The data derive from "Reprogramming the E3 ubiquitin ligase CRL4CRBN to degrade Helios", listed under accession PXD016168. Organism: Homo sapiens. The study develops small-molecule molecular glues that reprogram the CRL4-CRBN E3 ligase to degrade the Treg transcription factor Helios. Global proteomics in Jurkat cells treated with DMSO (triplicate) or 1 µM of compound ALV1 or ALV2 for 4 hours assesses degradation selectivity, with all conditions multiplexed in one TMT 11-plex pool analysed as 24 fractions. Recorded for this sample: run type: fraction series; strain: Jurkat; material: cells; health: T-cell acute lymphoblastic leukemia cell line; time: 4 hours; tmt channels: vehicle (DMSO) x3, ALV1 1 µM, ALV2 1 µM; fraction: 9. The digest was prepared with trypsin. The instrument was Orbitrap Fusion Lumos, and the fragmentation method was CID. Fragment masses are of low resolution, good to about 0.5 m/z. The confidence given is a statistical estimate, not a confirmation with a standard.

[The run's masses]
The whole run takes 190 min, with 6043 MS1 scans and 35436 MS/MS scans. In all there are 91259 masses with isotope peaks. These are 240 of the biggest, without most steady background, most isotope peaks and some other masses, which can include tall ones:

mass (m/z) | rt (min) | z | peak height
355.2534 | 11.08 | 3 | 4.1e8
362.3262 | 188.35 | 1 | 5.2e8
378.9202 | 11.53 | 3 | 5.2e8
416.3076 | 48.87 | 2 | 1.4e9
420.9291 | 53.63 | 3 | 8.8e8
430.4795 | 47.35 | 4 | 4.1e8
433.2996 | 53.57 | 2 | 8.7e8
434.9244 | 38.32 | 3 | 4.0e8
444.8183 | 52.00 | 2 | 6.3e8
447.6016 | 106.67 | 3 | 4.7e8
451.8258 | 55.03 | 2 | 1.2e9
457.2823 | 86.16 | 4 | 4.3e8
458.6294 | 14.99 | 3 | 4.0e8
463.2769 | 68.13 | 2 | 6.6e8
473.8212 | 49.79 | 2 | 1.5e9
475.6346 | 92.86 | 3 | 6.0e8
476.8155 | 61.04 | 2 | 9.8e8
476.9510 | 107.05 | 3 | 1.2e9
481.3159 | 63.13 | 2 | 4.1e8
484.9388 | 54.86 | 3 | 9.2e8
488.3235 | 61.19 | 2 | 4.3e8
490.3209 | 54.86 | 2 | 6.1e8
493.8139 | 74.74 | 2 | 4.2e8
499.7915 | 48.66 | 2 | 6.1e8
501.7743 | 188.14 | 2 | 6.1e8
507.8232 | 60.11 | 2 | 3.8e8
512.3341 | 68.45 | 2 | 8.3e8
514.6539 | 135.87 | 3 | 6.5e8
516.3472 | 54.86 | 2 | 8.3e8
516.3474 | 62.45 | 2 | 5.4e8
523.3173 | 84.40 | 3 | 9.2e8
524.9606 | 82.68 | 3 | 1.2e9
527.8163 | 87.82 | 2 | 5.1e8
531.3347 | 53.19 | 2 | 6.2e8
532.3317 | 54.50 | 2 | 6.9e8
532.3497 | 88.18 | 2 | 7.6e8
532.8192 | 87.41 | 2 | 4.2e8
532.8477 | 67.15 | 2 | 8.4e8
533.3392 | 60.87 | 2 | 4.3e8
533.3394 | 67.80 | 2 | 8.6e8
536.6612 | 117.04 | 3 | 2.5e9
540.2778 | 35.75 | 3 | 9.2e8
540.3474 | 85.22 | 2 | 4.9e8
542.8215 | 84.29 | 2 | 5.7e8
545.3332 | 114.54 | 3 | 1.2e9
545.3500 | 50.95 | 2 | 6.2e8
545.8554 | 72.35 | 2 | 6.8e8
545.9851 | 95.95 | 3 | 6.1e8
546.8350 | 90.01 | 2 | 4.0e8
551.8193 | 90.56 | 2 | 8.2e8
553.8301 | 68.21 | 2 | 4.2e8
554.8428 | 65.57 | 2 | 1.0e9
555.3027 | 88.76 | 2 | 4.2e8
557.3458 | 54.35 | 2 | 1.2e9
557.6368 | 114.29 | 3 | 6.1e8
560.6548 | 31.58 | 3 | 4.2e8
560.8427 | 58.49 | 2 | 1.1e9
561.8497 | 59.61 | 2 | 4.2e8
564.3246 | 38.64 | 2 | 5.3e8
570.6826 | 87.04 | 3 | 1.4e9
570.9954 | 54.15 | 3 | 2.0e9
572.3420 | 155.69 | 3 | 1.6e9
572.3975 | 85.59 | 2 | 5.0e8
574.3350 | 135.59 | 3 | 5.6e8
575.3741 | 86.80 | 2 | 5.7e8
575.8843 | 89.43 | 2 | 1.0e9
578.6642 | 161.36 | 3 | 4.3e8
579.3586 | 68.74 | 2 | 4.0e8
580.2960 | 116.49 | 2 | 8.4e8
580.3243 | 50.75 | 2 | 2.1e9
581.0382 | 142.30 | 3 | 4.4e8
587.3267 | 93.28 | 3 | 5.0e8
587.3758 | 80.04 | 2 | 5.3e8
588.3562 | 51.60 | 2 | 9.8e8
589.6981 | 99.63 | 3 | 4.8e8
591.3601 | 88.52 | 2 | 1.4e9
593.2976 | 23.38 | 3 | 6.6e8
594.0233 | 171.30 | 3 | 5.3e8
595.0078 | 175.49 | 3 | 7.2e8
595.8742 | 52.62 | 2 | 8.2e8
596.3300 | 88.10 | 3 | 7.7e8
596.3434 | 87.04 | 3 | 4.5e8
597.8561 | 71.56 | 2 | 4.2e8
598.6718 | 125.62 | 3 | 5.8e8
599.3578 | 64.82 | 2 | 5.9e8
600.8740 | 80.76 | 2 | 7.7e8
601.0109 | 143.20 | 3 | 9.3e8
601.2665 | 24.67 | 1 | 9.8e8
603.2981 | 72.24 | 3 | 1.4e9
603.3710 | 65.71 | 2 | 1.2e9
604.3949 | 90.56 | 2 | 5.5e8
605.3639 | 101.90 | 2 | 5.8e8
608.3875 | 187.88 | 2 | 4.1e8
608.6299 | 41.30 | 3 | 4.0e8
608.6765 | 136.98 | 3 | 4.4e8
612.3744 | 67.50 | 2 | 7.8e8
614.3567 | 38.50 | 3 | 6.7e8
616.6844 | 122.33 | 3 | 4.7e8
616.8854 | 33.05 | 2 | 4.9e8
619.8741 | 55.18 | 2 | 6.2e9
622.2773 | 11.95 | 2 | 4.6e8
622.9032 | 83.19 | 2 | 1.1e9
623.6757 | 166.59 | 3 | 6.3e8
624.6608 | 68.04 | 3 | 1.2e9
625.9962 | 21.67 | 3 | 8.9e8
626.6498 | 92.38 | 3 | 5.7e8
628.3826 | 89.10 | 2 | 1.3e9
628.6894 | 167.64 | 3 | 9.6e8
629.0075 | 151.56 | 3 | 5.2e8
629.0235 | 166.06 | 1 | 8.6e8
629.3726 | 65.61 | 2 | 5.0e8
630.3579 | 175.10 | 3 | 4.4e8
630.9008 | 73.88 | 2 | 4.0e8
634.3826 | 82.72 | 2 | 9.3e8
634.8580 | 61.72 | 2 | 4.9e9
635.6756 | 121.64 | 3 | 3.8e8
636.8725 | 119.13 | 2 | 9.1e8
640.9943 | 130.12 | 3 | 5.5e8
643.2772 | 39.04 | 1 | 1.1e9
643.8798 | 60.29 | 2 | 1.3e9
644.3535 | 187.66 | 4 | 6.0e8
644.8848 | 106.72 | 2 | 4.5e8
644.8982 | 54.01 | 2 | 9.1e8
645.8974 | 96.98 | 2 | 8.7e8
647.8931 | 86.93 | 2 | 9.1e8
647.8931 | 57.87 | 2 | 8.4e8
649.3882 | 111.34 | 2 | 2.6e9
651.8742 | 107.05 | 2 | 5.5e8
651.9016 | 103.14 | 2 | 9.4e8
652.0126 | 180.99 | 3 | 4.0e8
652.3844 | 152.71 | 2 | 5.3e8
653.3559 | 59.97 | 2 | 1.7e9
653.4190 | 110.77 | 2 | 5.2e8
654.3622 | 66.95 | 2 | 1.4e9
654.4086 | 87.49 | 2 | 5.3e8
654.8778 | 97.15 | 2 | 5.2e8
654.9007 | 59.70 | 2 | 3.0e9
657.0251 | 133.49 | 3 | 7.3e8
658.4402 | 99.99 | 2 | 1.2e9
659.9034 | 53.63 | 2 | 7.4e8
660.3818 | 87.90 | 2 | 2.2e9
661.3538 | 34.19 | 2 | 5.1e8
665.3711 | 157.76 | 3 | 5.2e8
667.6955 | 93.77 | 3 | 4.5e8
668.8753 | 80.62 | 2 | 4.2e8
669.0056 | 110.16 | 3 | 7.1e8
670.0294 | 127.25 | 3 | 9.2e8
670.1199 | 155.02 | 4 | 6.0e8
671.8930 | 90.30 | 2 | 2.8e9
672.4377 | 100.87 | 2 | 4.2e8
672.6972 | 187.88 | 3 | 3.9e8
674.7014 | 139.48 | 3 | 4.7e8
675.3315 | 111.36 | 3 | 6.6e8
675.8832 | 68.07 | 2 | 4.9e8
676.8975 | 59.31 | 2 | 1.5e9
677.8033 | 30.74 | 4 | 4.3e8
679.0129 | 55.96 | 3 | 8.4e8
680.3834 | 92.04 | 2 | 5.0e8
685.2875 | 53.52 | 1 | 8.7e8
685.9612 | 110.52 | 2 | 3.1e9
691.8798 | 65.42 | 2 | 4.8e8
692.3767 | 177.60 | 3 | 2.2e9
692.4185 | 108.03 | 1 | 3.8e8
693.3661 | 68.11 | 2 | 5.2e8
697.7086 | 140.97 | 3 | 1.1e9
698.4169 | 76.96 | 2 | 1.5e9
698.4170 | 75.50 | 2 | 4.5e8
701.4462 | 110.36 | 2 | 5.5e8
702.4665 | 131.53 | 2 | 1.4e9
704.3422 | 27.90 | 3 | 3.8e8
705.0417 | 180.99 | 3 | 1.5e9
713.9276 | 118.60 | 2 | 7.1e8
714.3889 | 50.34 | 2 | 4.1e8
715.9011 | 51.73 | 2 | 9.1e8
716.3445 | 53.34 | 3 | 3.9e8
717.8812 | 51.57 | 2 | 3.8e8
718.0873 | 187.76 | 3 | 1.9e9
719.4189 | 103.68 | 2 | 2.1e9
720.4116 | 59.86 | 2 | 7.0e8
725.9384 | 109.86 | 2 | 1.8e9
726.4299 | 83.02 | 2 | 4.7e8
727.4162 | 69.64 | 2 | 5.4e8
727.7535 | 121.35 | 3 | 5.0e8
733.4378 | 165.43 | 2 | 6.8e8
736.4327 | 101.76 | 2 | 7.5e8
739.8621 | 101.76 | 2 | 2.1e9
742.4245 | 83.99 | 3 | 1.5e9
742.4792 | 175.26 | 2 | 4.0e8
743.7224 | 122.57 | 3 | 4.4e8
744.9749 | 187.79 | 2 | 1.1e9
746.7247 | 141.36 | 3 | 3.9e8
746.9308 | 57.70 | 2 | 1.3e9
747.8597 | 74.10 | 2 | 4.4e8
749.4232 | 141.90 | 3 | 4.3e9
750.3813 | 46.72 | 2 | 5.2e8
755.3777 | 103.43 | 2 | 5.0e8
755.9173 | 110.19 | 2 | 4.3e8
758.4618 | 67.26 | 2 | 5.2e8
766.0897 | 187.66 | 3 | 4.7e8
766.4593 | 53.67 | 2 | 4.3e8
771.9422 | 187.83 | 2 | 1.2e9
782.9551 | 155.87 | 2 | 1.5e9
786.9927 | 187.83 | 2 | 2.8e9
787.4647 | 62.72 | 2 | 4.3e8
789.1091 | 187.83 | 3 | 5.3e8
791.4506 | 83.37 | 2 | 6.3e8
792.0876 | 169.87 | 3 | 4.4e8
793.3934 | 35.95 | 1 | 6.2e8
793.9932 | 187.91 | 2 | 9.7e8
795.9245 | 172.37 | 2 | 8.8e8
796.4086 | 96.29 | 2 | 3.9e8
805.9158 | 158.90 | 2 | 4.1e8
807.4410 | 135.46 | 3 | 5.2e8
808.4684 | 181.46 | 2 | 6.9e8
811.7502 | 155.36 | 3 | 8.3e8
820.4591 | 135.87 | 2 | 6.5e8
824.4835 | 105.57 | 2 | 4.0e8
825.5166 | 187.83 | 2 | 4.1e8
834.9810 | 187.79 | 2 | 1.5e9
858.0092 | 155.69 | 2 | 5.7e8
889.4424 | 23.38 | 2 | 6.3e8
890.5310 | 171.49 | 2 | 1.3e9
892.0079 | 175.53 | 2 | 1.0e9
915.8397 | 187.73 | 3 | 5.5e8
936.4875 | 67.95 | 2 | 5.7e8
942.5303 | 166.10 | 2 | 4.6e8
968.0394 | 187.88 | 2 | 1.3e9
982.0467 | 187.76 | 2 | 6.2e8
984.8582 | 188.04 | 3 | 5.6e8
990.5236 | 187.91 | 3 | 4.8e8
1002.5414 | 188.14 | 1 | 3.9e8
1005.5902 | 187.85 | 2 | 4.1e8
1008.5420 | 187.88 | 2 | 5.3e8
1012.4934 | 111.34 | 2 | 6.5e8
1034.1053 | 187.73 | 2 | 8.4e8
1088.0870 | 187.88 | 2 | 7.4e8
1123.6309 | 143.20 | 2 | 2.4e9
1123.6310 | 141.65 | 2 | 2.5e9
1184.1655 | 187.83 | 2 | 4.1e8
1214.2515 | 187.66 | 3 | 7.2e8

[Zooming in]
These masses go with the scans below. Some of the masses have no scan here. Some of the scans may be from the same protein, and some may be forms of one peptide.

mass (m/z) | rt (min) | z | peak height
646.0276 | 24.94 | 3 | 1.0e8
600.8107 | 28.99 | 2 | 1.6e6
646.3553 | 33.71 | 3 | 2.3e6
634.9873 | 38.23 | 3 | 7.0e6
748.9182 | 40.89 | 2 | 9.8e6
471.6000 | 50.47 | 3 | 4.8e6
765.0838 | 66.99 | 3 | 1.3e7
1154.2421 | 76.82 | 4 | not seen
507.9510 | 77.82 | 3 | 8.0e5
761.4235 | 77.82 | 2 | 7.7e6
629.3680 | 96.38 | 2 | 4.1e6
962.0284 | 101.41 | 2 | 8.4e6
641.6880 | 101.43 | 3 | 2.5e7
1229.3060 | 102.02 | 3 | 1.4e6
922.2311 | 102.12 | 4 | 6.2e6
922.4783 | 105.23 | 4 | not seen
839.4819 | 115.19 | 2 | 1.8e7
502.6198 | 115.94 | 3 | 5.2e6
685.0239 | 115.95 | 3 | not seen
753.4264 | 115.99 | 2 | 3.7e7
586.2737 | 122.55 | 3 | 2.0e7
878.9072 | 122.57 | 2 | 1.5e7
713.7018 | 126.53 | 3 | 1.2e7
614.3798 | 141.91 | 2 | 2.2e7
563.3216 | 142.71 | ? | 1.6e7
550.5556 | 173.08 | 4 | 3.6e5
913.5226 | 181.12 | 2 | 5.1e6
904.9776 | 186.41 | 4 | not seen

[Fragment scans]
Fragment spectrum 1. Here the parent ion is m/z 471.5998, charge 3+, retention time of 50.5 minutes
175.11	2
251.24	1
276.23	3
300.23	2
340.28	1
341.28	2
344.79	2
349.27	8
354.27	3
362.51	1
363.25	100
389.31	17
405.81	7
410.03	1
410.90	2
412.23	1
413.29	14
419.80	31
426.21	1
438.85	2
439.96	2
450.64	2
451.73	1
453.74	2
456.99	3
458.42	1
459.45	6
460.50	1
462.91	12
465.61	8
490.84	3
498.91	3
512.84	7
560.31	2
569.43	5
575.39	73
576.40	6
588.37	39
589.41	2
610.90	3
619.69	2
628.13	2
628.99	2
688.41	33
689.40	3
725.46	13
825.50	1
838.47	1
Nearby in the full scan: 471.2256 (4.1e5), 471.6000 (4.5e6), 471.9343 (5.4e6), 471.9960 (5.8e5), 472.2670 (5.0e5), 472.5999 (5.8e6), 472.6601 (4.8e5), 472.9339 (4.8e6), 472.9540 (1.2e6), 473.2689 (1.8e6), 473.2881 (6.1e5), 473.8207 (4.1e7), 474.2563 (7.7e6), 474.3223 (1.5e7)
Marked peaks: [(276.23, "y2"), (344.79, "y5(2+)"), (354.27, "b5-H2O(2+)"), (363.25, "b5(2+)"), (389.31, "y3"), (413.29, "y6(2+)"), (419.80, "b6(2+)"), (459.45, "b3"), (460.50, "b3 M+1"), (465.61, "prec-H2O(3+)"), (512.84, "b7(2+)"), (569.43, "b8(2+)"), (575.39, "y4"), (576.40, "y4 M+1"), (588.37, "b4"), (589.41, "b4 M+1"), (610.90, "b9-H2O(2+)"), (688.41, "y5"), (689.40, "y5 M+1"), (725.46, "b5"), (825.50, "y6"), (838.47, "b6")]
Call: (tmt)-TGAEHLWLTR (high)
Source protein: rRNA methyltransferase 2, mitochondrial (MRM2, Q9UI43)

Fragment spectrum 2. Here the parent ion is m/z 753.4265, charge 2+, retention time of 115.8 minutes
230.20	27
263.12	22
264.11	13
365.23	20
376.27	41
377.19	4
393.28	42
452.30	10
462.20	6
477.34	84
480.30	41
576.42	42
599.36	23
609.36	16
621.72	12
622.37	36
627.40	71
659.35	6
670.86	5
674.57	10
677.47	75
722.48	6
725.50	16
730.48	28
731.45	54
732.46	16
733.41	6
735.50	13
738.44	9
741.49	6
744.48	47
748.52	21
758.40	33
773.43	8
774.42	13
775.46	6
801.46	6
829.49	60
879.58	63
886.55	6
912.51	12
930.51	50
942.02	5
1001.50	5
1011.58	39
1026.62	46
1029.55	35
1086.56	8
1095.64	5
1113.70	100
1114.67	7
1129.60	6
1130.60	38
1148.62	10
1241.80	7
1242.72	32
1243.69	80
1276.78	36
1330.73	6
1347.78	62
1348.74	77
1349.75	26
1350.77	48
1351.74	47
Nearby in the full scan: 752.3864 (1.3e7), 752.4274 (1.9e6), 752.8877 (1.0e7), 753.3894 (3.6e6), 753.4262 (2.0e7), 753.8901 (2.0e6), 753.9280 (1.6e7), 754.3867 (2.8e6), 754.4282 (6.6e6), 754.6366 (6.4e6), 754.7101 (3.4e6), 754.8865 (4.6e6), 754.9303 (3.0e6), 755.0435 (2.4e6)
Marked peaks: [(365.23, "a1"), (376.27, "y1"), (377.19, "y1 M+1"), (393.28, "b1"), (452.30, "a2"), (462.20, "b2-H2O"), (477.34, "y2"), (480.30, "b2"), (576.42, "y3"), (599.36, "a3"), (609.36, "b3-H2O"), (627.40, "b3"), (659.35, "y4-H2O"), (677.47, "y4"), (730.48, "y5-H2O"), (744.48, "prec-H2O(2+)"), (748.52, "y5"), (758.40, "b4"), (801.46, "a5"), (829.49, "b5"), (879.58, "y6"), (912.51, "b6-H2O"), (930.51, "b6"), (1001.50, "a7"), (1011.58, "b7-H2O"), (1026.62, "y7"), (1029.55, "b7"), (1095.64, "y8-H2O"), (1113.70, "y8"), (1114.67, "y8 M+1"), (1130.60, "b8")]
Call: (tmt)-YSFMATVTK(tmt) (high)
Source protein: S-adenosylhomocysteine hydrolase-like protein 1 (AHCYL1, O43865)

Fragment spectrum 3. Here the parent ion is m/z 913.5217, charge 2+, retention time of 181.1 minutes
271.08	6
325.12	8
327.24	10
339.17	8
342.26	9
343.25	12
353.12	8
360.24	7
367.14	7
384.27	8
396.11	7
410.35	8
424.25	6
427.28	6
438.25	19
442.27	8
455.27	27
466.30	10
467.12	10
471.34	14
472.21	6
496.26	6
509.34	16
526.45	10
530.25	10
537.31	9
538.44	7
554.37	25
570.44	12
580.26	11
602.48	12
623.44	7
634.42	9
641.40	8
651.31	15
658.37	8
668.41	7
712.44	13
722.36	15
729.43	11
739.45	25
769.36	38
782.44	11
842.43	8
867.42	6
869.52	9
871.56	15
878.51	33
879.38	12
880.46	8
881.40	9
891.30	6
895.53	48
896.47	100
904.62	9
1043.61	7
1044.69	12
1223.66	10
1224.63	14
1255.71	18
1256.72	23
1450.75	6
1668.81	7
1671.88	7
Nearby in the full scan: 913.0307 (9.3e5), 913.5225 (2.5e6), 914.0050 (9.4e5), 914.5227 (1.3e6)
Marked peaks: -
Call: unassigned

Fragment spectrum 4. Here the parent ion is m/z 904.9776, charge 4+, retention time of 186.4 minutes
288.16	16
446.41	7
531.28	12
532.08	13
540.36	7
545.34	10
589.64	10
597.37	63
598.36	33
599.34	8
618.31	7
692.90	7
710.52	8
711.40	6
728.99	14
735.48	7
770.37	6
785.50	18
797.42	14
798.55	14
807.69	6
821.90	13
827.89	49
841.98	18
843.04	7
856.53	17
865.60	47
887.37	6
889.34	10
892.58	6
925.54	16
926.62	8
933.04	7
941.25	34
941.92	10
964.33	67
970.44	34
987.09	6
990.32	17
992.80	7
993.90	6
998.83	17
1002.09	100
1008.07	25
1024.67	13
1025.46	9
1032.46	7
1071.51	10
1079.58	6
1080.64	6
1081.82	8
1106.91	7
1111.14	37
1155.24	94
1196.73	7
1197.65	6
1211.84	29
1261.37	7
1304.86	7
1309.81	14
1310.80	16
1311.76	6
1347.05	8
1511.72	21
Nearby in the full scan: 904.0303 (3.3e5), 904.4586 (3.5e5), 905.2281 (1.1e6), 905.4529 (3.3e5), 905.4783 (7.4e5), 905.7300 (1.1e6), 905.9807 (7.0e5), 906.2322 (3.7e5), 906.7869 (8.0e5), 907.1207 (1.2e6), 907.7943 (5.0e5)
Marked peaks: [(288.16, "y2"), (531.28, "b3"), (597.37, "y5"), (598.36, "y5 M+1"), (710.52, "y6"), (735.48, "b5"), (770.37, "y20(3+)"), (797.42, "y7"), (827.89, "b21(3+)"), (865.60, "b22(3+)"), (925.54, "y8"), (926.62, "y8 M+1"), (933.04, "b16(2+)"), (941.25, "b24(3+)"), (987.09, "y17(2+)"), (1024.67, "y9"), (1071.51, "b18(2+)"), (1079.58, "b9-H2O"), (1196.73, "b10"), (1197.65, "b10 M+1"), (1309.81, "b11"), (1347.05, "b23(2+)")]
Call: (tmt)-TLSGFSSTSVLPHTGYIYHSDIVQSLPPDLR (fairly high)
Source protein: U4/U6 small nuclear ribonucleoprotein Prp31 (PRPF31, Q8WWY3)

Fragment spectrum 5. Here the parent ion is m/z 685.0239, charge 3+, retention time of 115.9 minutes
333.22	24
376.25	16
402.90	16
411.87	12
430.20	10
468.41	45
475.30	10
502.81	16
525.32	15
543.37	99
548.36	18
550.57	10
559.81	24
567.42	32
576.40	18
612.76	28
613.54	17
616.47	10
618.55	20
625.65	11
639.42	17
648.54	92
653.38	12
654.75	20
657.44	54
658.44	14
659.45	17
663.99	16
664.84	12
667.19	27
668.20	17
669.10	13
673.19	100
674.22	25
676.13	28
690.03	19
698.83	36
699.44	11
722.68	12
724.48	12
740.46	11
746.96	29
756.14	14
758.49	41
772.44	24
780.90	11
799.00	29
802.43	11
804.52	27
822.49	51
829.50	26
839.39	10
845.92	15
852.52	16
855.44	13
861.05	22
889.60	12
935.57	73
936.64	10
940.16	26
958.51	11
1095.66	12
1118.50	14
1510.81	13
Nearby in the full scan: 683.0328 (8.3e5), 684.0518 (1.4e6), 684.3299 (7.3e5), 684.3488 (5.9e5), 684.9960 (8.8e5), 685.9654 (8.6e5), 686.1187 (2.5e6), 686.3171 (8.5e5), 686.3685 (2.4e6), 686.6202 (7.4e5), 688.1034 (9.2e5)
Marked peaks: [(333.22, "y3"), (430.20, "b2"), (468.41, "b7(2+)"), (525.32, "y5-H2O"), (543.37, "y5"), (548.36, "b8(2+)"), (559.81, "y10(2+)"), (612.76, "b9(2+)"), (616.47, "y11(2+)"), (639.42, "y6-H2O or b10-H2O(2+)"), (648.54, "b10(2+)"), (657.44, "y6"), (658.44, "y6 M+1"), (659.45, "b5"), (690.03, "b11-H2O(2+)"), (698.83, "b11(2+)"), (740.46, "y7-H2O"), (746.96, "b12-H2O(2+)"), (756.14, "b12(2+)"), (758.49, "y7"), (804.52, "b6-H2O or b13(2+)"), (822.49, "b6"), (829.50, "y8"), (861.05, "b14(2+)"), (889.60, "b15(2+)"), (935.57, "b7"), (936.64, "b7 M+1"), (940.16, "b16(2+)"), (958.51, "y9"), (1095.66, "b8"), (1118.50, "y10"), (1510.81, "b12")]
Call: (tmt)-SLAGTYIC(cam)EATNPIGTR (high)
Source protein: Nectin-1 (NECTIN1, Q15223)

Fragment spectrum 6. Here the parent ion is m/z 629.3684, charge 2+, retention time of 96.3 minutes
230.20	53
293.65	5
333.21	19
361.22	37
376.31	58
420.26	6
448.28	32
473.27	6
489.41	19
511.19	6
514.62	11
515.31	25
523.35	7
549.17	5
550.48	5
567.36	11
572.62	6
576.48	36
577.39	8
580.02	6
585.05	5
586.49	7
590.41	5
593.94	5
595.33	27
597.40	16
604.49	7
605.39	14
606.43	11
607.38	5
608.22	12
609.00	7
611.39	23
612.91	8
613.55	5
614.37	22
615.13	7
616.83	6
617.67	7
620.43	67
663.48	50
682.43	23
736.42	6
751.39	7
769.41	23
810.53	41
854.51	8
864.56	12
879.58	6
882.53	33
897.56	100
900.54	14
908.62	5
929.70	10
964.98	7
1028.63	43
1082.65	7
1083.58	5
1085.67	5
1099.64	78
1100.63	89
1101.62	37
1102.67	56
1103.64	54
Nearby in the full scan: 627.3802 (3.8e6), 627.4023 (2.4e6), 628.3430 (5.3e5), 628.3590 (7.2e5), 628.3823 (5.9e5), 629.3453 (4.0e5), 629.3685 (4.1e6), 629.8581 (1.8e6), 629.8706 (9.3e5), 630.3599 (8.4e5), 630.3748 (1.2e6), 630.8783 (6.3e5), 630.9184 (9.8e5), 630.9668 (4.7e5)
Marked peaks: [(333.21, "a1"), (361.22, "b1"), (376.31, "y1"), (420.26, "a2"), (448.28, "b2"), (489.41, "y2"), (567.36, "a3"), (576.48, "y3"), (595.33, "b3"), (620.43, "prec-H2O(2+)"), (663.48, "y4"), (682.43, "b4"), (751.39, "b5-H2O"), (769.41, "b5"), (810.53, "y5"), (854.51, "a6"), (864.56, "b6-H2O"), (879.58, "y6-H2O"), (882.53, "b6"), (897.56, "y6")]
Call: (tmt)-MSFSSLK(tmt) (high)
Source protein: Merlin (NF2, P35240)

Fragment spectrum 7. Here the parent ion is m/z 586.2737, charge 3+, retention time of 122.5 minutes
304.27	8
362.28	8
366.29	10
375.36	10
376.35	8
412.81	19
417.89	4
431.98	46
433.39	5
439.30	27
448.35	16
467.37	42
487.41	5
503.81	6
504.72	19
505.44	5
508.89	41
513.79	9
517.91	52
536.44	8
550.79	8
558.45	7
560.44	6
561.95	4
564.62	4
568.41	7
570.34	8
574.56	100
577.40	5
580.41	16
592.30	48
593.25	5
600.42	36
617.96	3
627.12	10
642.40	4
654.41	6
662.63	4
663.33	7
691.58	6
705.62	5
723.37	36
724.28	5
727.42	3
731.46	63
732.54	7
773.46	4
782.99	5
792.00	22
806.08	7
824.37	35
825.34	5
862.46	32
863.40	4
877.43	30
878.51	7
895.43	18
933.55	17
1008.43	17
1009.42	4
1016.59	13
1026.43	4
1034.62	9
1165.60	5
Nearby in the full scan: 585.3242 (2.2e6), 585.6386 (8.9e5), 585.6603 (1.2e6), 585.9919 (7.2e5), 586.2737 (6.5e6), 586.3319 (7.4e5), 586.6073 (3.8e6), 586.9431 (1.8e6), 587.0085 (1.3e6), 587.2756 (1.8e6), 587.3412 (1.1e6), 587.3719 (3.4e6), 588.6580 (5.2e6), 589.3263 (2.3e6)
Marked peaks: [(304.27, "y2"), (362.28, "y5(2+)"), (366.29, "b4(2+)"), (412.81, "y6(2+)"), (431.98, "b5(2+)"), (439.30, "y7-H2O(2+)"), (448.35, "y7(2+)"), (467.37, "b6(2+)"), (504.72, "y8-H2O(2+)"), (508.89, "b7-H2O(2+)"), (513.79, "y8(2+)"), (517.91, "b7(2+)"), (574.56, "b8-H2O(2+)"), (580.41, "prec-H2O(3+)"), (592.30, "y4"), (593.25, "y4 M+1"), (600.42, "b3"), (654.41, "b9-H2O(2+)"), (663.33, "b9(2+)"), (723.37, "y5"), (724.28, "y5 M+1"), (727.42, "b10(2+)"), (731.46, "b4"), (732.54, "b4 M+1"), (792.00, "b11(2+)"), (824.37, "y6"), (825.34, "y6 M+1"), (862.46, "b5"), (863.40, "b5 M+1"), (895.43, "y7"), (933.55, "b6"), (1008.43, "y8-H2O"), (1016.59, "b7-H2O"), (1026.43, "y8"), (1034.62, "b7"), (1165.60, "b8")]
Call: (tmt)-LQEMMATMC(cam)QER (high)
Source protein: tRNA N6-adenosine threonylcarbamoyltransferase (OSGEP, Q9NPF4)

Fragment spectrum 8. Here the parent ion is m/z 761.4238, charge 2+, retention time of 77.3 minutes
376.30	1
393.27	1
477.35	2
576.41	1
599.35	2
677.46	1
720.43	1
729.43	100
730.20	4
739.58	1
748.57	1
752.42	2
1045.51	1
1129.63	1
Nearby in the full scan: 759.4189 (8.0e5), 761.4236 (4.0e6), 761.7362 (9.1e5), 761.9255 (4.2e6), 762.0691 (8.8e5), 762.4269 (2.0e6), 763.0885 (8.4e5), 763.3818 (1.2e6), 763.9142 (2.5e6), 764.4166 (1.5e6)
Against scan 2, this peptide measures about 15.99 Da heavier. Shared peaks include scan 2's b1, y1, y2 and y3. Shifted by that mass: scan 2's b7 to 1045.51.
Marked peaks: [(376.30, "y1"), (393.27, "b1"), (477.35, "y2"), (576.41, "y3"), (599.35, "a3"), (752.42, "prec-H2O(2+)"), (1045.51, "b7")]
Call: (tmt)-YSFM(ox)ATVTK(tmt) (fairly high)
Source protein: S-adenosylhomocysteine hydrolase-like protein 1 (AHCYL1, O43865)

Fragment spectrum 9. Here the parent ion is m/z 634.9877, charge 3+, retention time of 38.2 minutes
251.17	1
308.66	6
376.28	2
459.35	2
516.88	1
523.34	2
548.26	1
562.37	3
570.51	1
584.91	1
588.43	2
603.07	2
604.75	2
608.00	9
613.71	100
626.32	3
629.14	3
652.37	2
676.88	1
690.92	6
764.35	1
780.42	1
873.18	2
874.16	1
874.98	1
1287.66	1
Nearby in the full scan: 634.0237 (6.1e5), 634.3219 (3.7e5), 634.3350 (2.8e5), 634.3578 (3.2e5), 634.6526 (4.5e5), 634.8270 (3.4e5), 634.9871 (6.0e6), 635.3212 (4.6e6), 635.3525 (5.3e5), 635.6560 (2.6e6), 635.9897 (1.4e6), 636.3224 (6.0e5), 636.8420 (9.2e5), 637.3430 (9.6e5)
Marked peaks: [(308.66, "b3(2+)"), (376.28, "y1"), (523.34, "y2"), (562.37, "b7(2+)"), (626.32, "b8(2+)"), (629.14, "prec-H2O(3+)"), (652.37, "y3"), (690.92, "b9(2+)"), (780.42, "y4"), (1287.66, "y8")]
Call: (tmt)-RDDLSFC(cam)QEM(ox)K(tmt) (high)
Source protein: Neurofibromin (NF1, P21359)

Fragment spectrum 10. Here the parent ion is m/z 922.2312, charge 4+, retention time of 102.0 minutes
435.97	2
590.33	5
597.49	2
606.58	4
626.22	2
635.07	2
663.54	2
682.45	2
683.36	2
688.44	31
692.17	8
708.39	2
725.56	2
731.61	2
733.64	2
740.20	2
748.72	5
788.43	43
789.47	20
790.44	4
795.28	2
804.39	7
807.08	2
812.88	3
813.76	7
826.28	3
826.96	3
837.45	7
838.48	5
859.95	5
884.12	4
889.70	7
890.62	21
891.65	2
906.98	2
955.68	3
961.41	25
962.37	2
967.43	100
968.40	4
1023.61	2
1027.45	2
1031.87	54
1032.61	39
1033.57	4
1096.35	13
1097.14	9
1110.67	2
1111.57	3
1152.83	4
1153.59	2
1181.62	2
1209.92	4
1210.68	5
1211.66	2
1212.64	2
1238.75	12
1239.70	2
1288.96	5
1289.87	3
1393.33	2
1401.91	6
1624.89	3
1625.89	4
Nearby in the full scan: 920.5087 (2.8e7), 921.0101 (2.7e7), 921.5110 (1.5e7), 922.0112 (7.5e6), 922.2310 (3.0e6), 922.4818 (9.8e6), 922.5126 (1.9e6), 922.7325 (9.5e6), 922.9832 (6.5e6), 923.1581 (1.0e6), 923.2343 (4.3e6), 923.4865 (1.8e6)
Marked peaks: [(435.97, "y7(2+)"), (590.33, "b4"), (688.44, "y19(3+)"), (733.64, "y13(2+)"), (788.43, "b6"), (789.47, "b6 M+1"), (961.41, "b18(2+) or y28-NH3(3+)"), (1031.87, "y19(2+)"), (1096.35, "y20(2+)"), (1110.67, "b9"), (1288.96, "y25(2+)"), (1624.89, "b15"), (1625.89, "b15 M+1")]
Call: (tmt)-TASTPTPPQTGGGLEPQANGETPQVAVIVRPDDR (fairly high)
Source protein: Eukaryotic translation initiation factor 4 gamma 1 (EIF4G1, Q04637)

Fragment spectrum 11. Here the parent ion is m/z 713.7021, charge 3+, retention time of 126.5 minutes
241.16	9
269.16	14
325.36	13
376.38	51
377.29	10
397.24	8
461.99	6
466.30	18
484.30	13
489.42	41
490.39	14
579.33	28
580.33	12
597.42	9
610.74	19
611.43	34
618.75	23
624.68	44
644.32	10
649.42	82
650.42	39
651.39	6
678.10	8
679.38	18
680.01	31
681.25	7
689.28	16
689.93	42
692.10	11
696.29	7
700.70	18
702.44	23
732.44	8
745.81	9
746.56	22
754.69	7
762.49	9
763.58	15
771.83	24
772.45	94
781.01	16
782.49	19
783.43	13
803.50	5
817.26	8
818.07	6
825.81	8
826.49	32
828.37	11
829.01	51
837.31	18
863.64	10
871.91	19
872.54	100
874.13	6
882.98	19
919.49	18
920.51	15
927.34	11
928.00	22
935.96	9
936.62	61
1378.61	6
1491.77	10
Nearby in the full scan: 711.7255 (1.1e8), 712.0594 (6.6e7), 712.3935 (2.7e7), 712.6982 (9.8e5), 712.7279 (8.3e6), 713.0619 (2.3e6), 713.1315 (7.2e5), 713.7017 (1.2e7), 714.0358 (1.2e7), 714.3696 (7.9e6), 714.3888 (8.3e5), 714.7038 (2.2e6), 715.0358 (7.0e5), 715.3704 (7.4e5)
Marked peaks: -
Call: not identified

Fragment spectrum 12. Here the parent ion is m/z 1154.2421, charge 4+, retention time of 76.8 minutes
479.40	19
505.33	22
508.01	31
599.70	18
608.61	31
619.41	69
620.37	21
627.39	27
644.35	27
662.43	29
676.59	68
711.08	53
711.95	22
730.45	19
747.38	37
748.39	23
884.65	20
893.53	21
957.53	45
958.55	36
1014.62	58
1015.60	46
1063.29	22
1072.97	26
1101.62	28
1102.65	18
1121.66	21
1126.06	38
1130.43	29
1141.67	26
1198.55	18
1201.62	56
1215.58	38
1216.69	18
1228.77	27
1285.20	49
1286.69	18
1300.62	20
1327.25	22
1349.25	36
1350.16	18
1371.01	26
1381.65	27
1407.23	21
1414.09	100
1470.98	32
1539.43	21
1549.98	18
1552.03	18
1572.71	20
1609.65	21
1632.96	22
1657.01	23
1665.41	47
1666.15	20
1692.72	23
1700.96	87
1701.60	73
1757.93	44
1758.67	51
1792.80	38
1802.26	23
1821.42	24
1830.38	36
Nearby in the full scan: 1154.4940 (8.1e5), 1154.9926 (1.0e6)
Marked peaks: [(479.40, "y6(2+)"), (505.33, "y2"), (508.01, "y7(2+)"), (608.61, "y9(2+)"), (619.41, "y3"), (620.37, "y3 M+1"), (644.35, "b4-H2O"), (662.43, "b4"), (676.59, "b10(2+)"), (711.08, "b11-H3PO4(2+)"), (730.45, "y4-NH3"), (747.38, "y4"), (748.39, "y4 M+1"), (957.53, "y6"), (1014.62, "y7"), (1015.60, "y7 M+1"), (1101.62, "y8"), (1102.65, "y8 M+1"), (1121.66, "b18-H3PO4(2+)"), (1198.55, "y9-NH3"), (1215.58, "y9"), (1216.69, "y9 M+1"), (1286.69, "y10"), (1470.98, "b23(2+)"), (1632.96, "y27-H3PO4(2+)")]
Call: (tmt)-TDTDSSMERVS(ph)PSTC(cam)C(cam)SENNQEDC(cam)DLANSGPLQNEK(tmt) (low) or (tmt)-TDTDSS(ph)MERVSPSTC(cam)C(cam)SENNQEDC(cam)DLANSGPLQNEK(tmt) (very low) or (tmt)-TDTDS(ph)SMERVSPSTC(cam)C(cam)SENNQEDC(cam)DLANSGPLQNEK(tmt) (very low) or (tmt)-TDTDSSMERVSPSTC(cam)C(cam)S(ph)ENNQEDC(cam)DLANSGPLQNEK(tmt) (very low)
Too few site-determining ions to place the modification firmly.
Source protein: NEDD4-binding protein 2 (N4BP2, Q86UW6), if the peptide is right

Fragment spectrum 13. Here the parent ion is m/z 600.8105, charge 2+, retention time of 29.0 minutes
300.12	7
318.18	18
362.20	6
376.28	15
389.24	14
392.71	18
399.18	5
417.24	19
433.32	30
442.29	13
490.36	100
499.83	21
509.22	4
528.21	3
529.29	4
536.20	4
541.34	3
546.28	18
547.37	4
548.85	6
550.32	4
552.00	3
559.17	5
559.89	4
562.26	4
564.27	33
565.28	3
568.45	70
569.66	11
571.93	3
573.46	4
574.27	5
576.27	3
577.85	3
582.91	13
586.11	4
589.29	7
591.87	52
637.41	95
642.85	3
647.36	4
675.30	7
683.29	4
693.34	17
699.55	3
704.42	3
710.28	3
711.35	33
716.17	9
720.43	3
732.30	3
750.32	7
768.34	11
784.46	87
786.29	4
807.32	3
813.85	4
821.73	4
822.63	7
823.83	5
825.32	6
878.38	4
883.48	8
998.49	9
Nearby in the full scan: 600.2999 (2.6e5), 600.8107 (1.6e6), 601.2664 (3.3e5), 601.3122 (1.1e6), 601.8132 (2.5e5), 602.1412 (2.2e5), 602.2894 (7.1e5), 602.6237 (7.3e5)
Marked peaks: [(300.12, "b3-H2O"), (318.18, "b3"), (376.28, "y1"), (389.24, "a4"), (392.71, "y5(2+)"), (399.18, "b4-H2O"), (417.24, "b4"), (433.32, "y2"), (442.29, "y6(2+)"), (490.36, "y3"), (499.83, "y7(2+)"), (546.28, "b5-H2O"), (547.37, "b5-H2O M+1"), (550.32, "y8(2+)"), (564.27, "b5"), (565.28, "b5 M+1"), (591.87, "prec-H2O(2+)"), (637.41, "y4"), (683.29, "a6"), (693.34, "b6-H2O"), (711.35, "b6"), (750.32, "b7-H2O"), (768.34, "b7"), (784.46, "y5"), (807.32, "b8-H2O"), (825.32, "b8"), (883.48, "y6"), (998.49, "y7")]
Call: TTDVM(ox)FGGK(tmt) (high)
Source protein: S-adenosylhomocysteine hydrolase-like protein 1 (AHCYL1, O43865)

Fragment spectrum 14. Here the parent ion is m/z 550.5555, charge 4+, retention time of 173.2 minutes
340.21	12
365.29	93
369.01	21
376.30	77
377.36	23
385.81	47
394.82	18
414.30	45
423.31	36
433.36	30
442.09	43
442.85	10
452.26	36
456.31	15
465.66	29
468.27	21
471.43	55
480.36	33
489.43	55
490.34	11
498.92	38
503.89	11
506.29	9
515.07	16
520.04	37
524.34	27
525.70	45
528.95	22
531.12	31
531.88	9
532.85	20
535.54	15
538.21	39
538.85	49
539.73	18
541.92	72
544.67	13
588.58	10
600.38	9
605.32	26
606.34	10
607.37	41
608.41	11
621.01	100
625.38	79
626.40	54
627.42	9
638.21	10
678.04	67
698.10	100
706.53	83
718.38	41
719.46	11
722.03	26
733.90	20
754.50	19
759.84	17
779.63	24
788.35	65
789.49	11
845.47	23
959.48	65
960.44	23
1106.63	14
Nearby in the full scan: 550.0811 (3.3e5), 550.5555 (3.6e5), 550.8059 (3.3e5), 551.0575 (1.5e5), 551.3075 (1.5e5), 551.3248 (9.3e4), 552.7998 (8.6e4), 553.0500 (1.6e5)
Marked peaks: [(365.29, "y7(3+)"), (376.30, "y1"), (377.36, "y1 M+1"), (471.43, "y10(3+) or y2-H2O"), (489.43, "y2"), (490.34, "y2 M+1"), (498.92, "y6(2+)"), (506.29, "b2-H2O"), (524.34, "b2"), (525.70, "y11(3+)"), (607.37, "b3-H2O"), (621.01, "y8(2+)"), (625.38, "b3"), (626.40, "y3"), (627.42, "y3 M+1"), (678.04, "y9(2+)"), (706.53, "y10(2+)"), (754.50, "y4"), (788.35, "b4 or y11(2+)"), (845.47, "b5"), (959.48, "b6"), (960.44, "b6 M+1"), (1106.63, "b7")]
Call: (tmt)-FFTYGNFPLEQHLK(tmt) (high)
Source protein: Presequence protease, mitochondrial (PITRM1, Q5JRX3)

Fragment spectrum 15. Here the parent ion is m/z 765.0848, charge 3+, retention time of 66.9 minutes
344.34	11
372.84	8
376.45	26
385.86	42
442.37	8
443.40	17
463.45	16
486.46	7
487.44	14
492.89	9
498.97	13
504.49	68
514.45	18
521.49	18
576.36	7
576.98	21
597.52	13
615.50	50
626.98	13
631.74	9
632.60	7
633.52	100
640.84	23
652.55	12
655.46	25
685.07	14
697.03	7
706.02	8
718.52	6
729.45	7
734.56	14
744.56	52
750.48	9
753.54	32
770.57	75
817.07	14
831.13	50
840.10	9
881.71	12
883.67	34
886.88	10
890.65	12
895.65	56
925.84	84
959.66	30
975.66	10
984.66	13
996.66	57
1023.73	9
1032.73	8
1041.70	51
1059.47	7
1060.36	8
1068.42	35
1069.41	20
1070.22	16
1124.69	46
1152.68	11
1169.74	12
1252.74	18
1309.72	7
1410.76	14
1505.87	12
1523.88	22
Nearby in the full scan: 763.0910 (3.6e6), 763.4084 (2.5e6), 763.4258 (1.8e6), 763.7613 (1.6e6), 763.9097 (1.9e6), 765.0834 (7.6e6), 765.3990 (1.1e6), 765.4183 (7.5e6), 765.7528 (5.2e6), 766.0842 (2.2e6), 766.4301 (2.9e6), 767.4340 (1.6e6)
Marked peaks: [(344.34, "b1"), (376.45, "y1"), (385.86, "y4(2+)"), (442.37, "y5(2+)"), (443.40, "b2"), (463.45, "b6(2+)"), (487.44, "y2-NH3"), (492.89, "y6(2+)"), (498.97, "b7(2+)"), (504.49, "y2"), (514.45, "b3"), (521.49, "y7(2+)"), (576.36, "y8-H2O(2+)"), (597.52, "b4-H2O"), (615.50, "b4"), (626.98, "b9(2+)"), (633.52, "y3"), (655.46, "b10(2+)"), (685.07, "y10(2+)"), (697.03, "b11-H2O(2+)"), (706.02, "b11(2+)"), (734.56, "a5"), (744.56, "b5-H2O"), (753.54, "b12-H2O(2+) or y4-NH3"), (770.57, "y4"), (831.13, "b13(2+)"), (840.10, "y12(2+)"), (881.71, "y13-H2O(2+)"), (883.67, "y5"), (890.65, "y13(2+)"), (895.65, "b14(2+)"), (959.66, "b15(2+)"), (975.66, "y15(2+)"), (984.66, "y6"), (996.66, "b7"), (1023.73, "y7-H2O"), (1041.70, "y7"), (1124.69, "b8"), (1169.74, "y8"), (1252.74, "b9"), (1309.72, "b10"), (1410.76, "b11"), (1505.87, "b12-H2O"), (1523.88, "b12")]
Call: (tmt)-NVATFYAQQGTLHEQK(tmt) (high)
Source protein: NEDD4-binding protein 2 (N4BP2, Q86UW6)

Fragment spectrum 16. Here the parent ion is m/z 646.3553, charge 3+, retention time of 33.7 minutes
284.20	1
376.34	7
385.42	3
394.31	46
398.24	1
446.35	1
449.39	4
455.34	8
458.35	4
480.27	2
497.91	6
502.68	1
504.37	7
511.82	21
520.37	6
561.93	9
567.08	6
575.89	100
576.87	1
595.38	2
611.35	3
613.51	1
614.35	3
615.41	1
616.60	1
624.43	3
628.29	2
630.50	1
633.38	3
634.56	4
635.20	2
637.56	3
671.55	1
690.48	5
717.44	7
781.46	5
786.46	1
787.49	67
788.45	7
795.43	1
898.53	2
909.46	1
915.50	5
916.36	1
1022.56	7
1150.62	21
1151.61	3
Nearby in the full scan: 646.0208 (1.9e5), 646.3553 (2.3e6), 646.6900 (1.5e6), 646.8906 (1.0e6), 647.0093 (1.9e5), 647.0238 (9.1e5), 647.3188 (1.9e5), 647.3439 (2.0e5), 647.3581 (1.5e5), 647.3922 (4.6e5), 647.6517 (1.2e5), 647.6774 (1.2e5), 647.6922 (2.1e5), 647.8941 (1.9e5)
Marked peaks: [(376.34, "y1"), (394.31, "y5(2+)"), (449.39, "y6-H2O(2+)"), (455.34, "b6(2+)"), (458.35, "y6(2+)"), (480.27, "b2"), (504.37, "y2"), (511.82, "b7(2+)"), (575.89, "b8(2+)"), (595.38, "b3"), (624.43, "b9(2+)"), (633.38, "y3"), (690.48, "y4"), (717.44, "b11(2+)"), (781.46, "b12(2+)"), (787.49, "y5"), (788.45, "y5 M+1"), (795.43, "b5"), (909.46, "b6"), (915.50, "y6"), (916.36, "y6 M+1"), (1022.56, "b7"), (1150.62, "b8"), (1151.61, "b8 M+1")]
Call: (tmt)-IHN(deam)AENIQPGEQK(tmt) (high)
Source protein: Eukaryotic translation initiation factor 4 gamma 1 (EIF4G1, Q04637)

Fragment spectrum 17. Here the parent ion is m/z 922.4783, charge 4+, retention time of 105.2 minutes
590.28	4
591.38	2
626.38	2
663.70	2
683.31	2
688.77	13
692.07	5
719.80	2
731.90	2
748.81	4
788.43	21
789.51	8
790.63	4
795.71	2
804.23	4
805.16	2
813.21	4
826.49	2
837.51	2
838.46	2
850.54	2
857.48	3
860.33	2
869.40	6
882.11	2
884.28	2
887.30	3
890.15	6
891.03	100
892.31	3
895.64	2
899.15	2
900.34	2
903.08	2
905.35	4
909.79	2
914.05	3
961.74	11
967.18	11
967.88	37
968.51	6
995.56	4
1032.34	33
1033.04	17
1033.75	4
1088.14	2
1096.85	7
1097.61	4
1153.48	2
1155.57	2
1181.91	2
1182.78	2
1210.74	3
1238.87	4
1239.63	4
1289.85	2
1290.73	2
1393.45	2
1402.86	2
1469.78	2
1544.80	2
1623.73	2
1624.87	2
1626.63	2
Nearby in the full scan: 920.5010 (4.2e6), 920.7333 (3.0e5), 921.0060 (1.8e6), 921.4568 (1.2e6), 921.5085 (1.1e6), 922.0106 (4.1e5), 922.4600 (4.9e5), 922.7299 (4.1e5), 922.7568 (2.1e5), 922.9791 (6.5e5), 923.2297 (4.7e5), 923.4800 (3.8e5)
Relative to scan 10, the neutral mass is about 0.99 Da heavier. Shared peaks include that scan's b4, b6, y19(2+), y19(3+) and y20(2+).
Marked peaks: [(590.28, "b4"), (591.38, "b4 M+1"), (688.77, "y19(3+)"), (788.43, "b6"), (789.51, "b6 M+1"), (857.48, "a7"), (967.18, "y28(3+)"), (1032.34, "y19(2+)"), (1096.85, "y20(2+)"), (1238.87, "y24(2+)")]
Call: (tmt)-TASTPTPPQTGGGLEPQAN(deam)GETPQVAVIVRPDDR (medium) or (tmt)-TASTPTPPQTGGGLEPQ(deam)ANGETPQVAVIVRPDDR (very low)
Too few site-determining ions to place the modification firmly.
Source protein: Eukaryotic translation initiation factor 4 gamma 1 (EIF4G1, Q04637), if the peptide is right

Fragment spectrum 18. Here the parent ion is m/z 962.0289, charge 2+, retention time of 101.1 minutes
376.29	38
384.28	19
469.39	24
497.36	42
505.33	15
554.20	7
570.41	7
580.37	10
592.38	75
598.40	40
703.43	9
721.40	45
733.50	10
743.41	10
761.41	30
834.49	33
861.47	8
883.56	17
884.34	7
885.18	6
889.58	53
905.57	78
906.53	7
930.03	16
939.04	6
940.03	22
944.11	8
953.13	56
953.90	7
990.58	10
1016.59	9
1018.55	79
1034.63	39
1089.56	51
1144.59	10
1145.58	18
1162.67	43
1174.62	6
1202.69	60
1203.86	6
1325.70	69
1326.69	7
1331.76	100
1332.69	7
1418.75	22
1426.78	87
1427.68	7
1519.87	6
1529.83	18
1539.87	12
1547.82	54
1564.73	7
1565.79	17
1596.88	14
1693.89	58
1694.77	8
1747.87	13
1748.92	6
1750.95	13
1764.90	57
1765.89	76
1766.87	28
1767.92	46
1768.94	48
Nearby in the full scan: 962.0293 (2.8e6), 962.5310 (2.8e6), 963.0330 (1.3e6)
Marked peaks: [(376.29, "y1"), (384.28, "b2"), (469.39, "a3"), (497.36, "b3"), (505.33, "y2"), (570.41, "a4"), (580.37, "b4-H2O"), (592.38, "y3"), (598.40, "b4"), (703.43, "y4-H2O"), (721.40, "y4"), (733.50, "a5"), (743.41, "b5-H2O"), (761.41, "b5"), (834.49, "y5"), (861.47, "a6"), (889.58, "b6"), (905.57, "y6"), (906.53, "y6 M+1"), (953.13, "prec-H2O(2+)"), (990.58, "a7"), (1016.59, "y7-H2O"), (1018.55, "b7"), (1034.63, "y7"), (1089.56, "b8"), (1144.59, "y8-H2O"), (1145.58, "y8-NH3"), (1162.67, "y8"), (1174.62, "a9"), (1202.69, "b9"), (1203.86, "b9 M+1"), (1325.70, "y9"), (1326.69, "y9 M+1"), (1331.76, "b10"), (1332.69, "b10 M+1"), (1418.75, "b11"), (1426.78, "y10"), (1427.68, "y10 M+1"), (1519.87, "a12"), (1529.83, "b12-H2O"), (1539.87, "y11"), (1547.82, "b12"), (1596.88, "y12")]
Call: (tmt)-PGLTYQEALESEK(tmt) (high)
Source protein: Bromodomain adjacent to zinc finger domain protein 1A (BAZ1A, Q9NRL2)

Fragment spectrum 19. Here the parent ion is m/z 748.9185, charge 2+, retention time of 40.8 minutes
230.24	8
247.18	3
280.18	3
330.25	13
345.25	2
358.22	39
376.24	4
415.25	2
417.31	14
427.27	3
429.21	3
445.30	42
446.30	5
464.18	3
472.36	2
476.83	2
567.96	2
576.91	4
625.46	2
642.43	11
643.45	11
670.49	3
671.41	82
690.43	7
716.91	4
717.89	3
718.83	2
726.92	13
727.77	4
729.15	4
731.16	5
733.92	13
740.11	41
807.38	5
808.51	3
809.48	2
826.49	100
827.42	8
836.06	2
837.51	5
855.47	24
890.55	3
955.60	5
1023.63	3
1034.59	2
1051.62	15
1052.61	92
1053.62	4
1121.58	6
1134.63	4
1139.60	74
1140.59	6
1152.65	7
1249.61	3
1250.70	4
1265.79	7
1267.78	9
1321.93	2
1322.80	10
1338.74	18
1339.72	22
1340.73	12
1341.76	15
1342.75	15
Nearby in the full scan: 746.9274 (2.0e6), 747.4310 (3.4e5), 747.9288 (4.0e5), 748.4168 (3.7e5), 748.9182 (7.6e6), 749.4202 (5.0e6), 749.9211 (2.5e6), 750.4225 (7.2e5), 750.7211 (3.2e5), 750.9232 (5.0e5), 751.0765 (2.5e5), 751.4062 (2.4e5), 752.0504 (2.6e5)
Marked peaks: [(330.25, "a1"), (345.25, "y3"), (358.22, "b1"), (417.31, "a2"), (427.27, "b2-H2O"), (429.21, "y4-NH3"), (445.30, "b2"), (446.30, "y4"), (625.46, "y6-NH3"), (642.43, "y6"), (671.41, "b4"), (740.11, "prec-H2O(2+)"), (826.49, "y8"), (827.42, "y8 M+1"), (837.51, "b6-H2O"), (855.47, "b6"), (955.60, "y9"), (1023.63, "a8"), (1051.62, "b8"), (1052.61, "y10"), (1053.62, "y10 M+1"), (1121.58, "y11-H2O"), (1134.63, "b9-H2O"), (1139.60, "y11"), (1140.59, "y11 M+1"), (1152.65, "b9"), (1265.79, "b10"), (1322.80, "b11")]
Call: (tmt)-QSPEPSPVTLGR (high)
Source protein: Bromodomain adjacent to zinc finger domain protein 1A (BAZ1A, Q9NRL2)

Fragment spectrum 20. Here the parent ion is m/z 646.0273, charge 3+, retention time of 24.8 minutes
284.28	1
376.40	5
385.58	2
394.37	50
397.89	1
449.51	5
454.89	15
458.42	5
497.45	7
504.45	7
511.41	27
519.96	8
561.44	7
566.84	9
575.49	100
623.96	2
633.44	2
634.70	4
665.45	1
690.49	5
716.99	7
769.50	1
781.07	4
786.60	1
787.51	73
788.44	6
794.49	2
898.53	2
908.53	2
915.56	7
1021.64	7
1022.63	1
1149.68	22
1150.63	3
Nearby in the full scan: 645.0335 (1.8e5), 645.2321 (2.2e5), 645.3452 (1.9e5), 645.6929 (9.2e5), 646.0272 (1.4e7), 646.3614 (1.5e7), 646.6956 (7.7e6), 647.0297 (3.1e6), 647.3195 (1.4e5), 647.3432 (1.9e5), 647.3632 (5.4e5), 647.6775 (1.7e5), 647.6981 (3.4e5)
Relative to scan 16, the neutral mass is about 0.98 Da lighter. Recurring here: that scan's y1, y2, y3, y4, y5, y5(2+), y6 and y6(2+).
Marked peaks: [(376.40, "y1"), (394.37, "y5(2+)"), (454.89, "b6(2+)"), (458.42, "y6(2+)"), (504.45, "y2"), (511.41, "b7(2+)"), (575.49, "b8(2+)"), (623.96, "b9(2+)"), (633.44, "y3"), (665.45, "b4"), (690.49, "y4"), (716.99, "b11(2+)"), (781.07, "b12(2+)"), (787.51, "y5"), (794.49, "b5"), (908.53, "b6"), (915.56, "y6"), (1021.64, "b7"), (1022.63, "b7 M+1"), (1149.68, "b8"), (1150.63, "b8 M+1")]
Call: (tmt)-IHNAENIQPGEQK(tmt) (high)
Source protein: Eukaryotic translation initiation factor 4 gamma 1 (EIF4G1, Q04637)

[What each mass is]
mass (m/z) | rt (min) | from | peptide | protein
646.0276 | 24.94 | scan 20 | (tmt)-IHNAENIQPGEQK(tmt) | EIF4G1
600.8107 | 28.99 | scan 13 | TTDVM(ox)FGGK(tmt) | AHCYL1
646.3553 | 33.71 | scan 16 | (tmt)-IHN(deam)AENIQPGEQK(tmt) | EIF4G1
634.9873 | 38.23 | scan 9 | (tmt)-RDDLSFC(cam)QEM(ox)K(tmt) | NF1
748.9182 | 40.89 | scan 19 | (tmt)-QSPEPSPVTLGR | BAZ1A
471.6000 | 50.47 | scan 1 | (tmt)-TGAEHLWLTR | MRM2
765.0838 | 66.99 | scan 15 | (tmt)-NVATFYAQQGTLHEQK(tmt) | N4BP2
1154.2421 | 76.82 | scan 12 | (tmt)-TDTDSSMERVS(ph)PSTC(cam)C(cam)SENNQEDC(cam)DLANSGPLQNEK(tmt) (only a guess) | N4BP2, if the peptide is right
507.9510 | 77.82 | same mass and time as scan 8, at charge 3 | (tmt)-YSFM(ox)ATVTK(tmt) | AHCYL1
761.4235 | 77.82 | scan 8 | (tmt)-YSFM(ox)ATVTK(tmt) | AHCYL1
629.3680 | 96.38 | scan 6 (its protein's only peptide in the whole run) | (tmt)-MSFSSLK(tmt) | NF2 (rests on one peptide)
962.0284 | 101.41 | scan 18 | (tmt)-PGLTYQEALESEK(tmt) | BAZ1A
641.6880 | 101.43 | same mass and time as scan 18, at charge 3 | (tmt)-PGLTYQEALESEK(tmt) | BAZ1A
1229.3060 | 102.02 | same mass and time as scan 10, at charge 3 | (tmt)-TASTPTPPQTGGGLEPQANGETPQVAVIVRPDDR | EIF4G1
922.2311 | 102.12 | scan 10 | (tmt)-TASTPTPPQTGGGLEPQANGETPQVAVIVRPDDR | EIF4G1
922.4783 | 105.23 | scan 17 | (tmt)-TASTPTPPQTGGGLEPQAN(deam)GETPQVAVIVRPDDR (uncertain) | EIF4G1, if the peptide is right
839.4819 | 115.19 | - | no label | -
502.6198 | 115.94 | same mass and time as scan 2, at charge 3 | (tmt)-YSFMATVTK(tmt) | AHCYL1
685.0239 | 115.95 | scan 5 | (tmt)-SLAGTYIC(cam)EATNPIGTR | NECTIN1
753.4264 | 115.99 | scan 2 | (tmt)-YSFMATVTK(tmt) | AHCYL1
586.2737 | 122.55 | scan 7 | (tmt)-LQEMMATMC(cam)QER | OSGEP
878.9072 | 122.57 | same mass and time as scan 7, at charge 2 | (tmt)-LQEMMATMC(cam)QER | OSGEP
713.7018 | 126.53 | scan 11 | no label | -
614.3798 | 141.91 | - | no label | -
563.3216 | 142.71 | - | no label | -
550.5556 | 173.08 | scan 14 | (tmt)-FFTYGNFPLEQHLK(tmt) | PITRM1
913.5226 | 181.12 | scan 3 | no label | -
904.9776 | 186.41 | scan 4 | (tmt)-TLSGFSSTSVLPHTGYIYHSDIVQSLPPDLR | PRPF31

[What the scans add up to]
- Scans 2, 8 and 13: 2 peptides of S-adenosylhomocysteine hydrolase-like protein 1 (AHCYL1, O43865). These scans cover residues 28-36 and 304-312 of its 530 residues.
- Scans 10, 16 and 20: 2 peptides of Eukaryotic translation initiation factor 4 gamma 1 (EIF4G1, Q04637). These scans cover residues 202-235 and 581-593 of its 1599 residues. Scan 17 may belong here too.
- Scans 18 and 19: 2 peptides of Bromodomain adjacent to zinc finger domain protein 1A (BAZ1A, Q9NRL2). These scans cover residues 60-72 and 1412-1423 of its 1556 residues.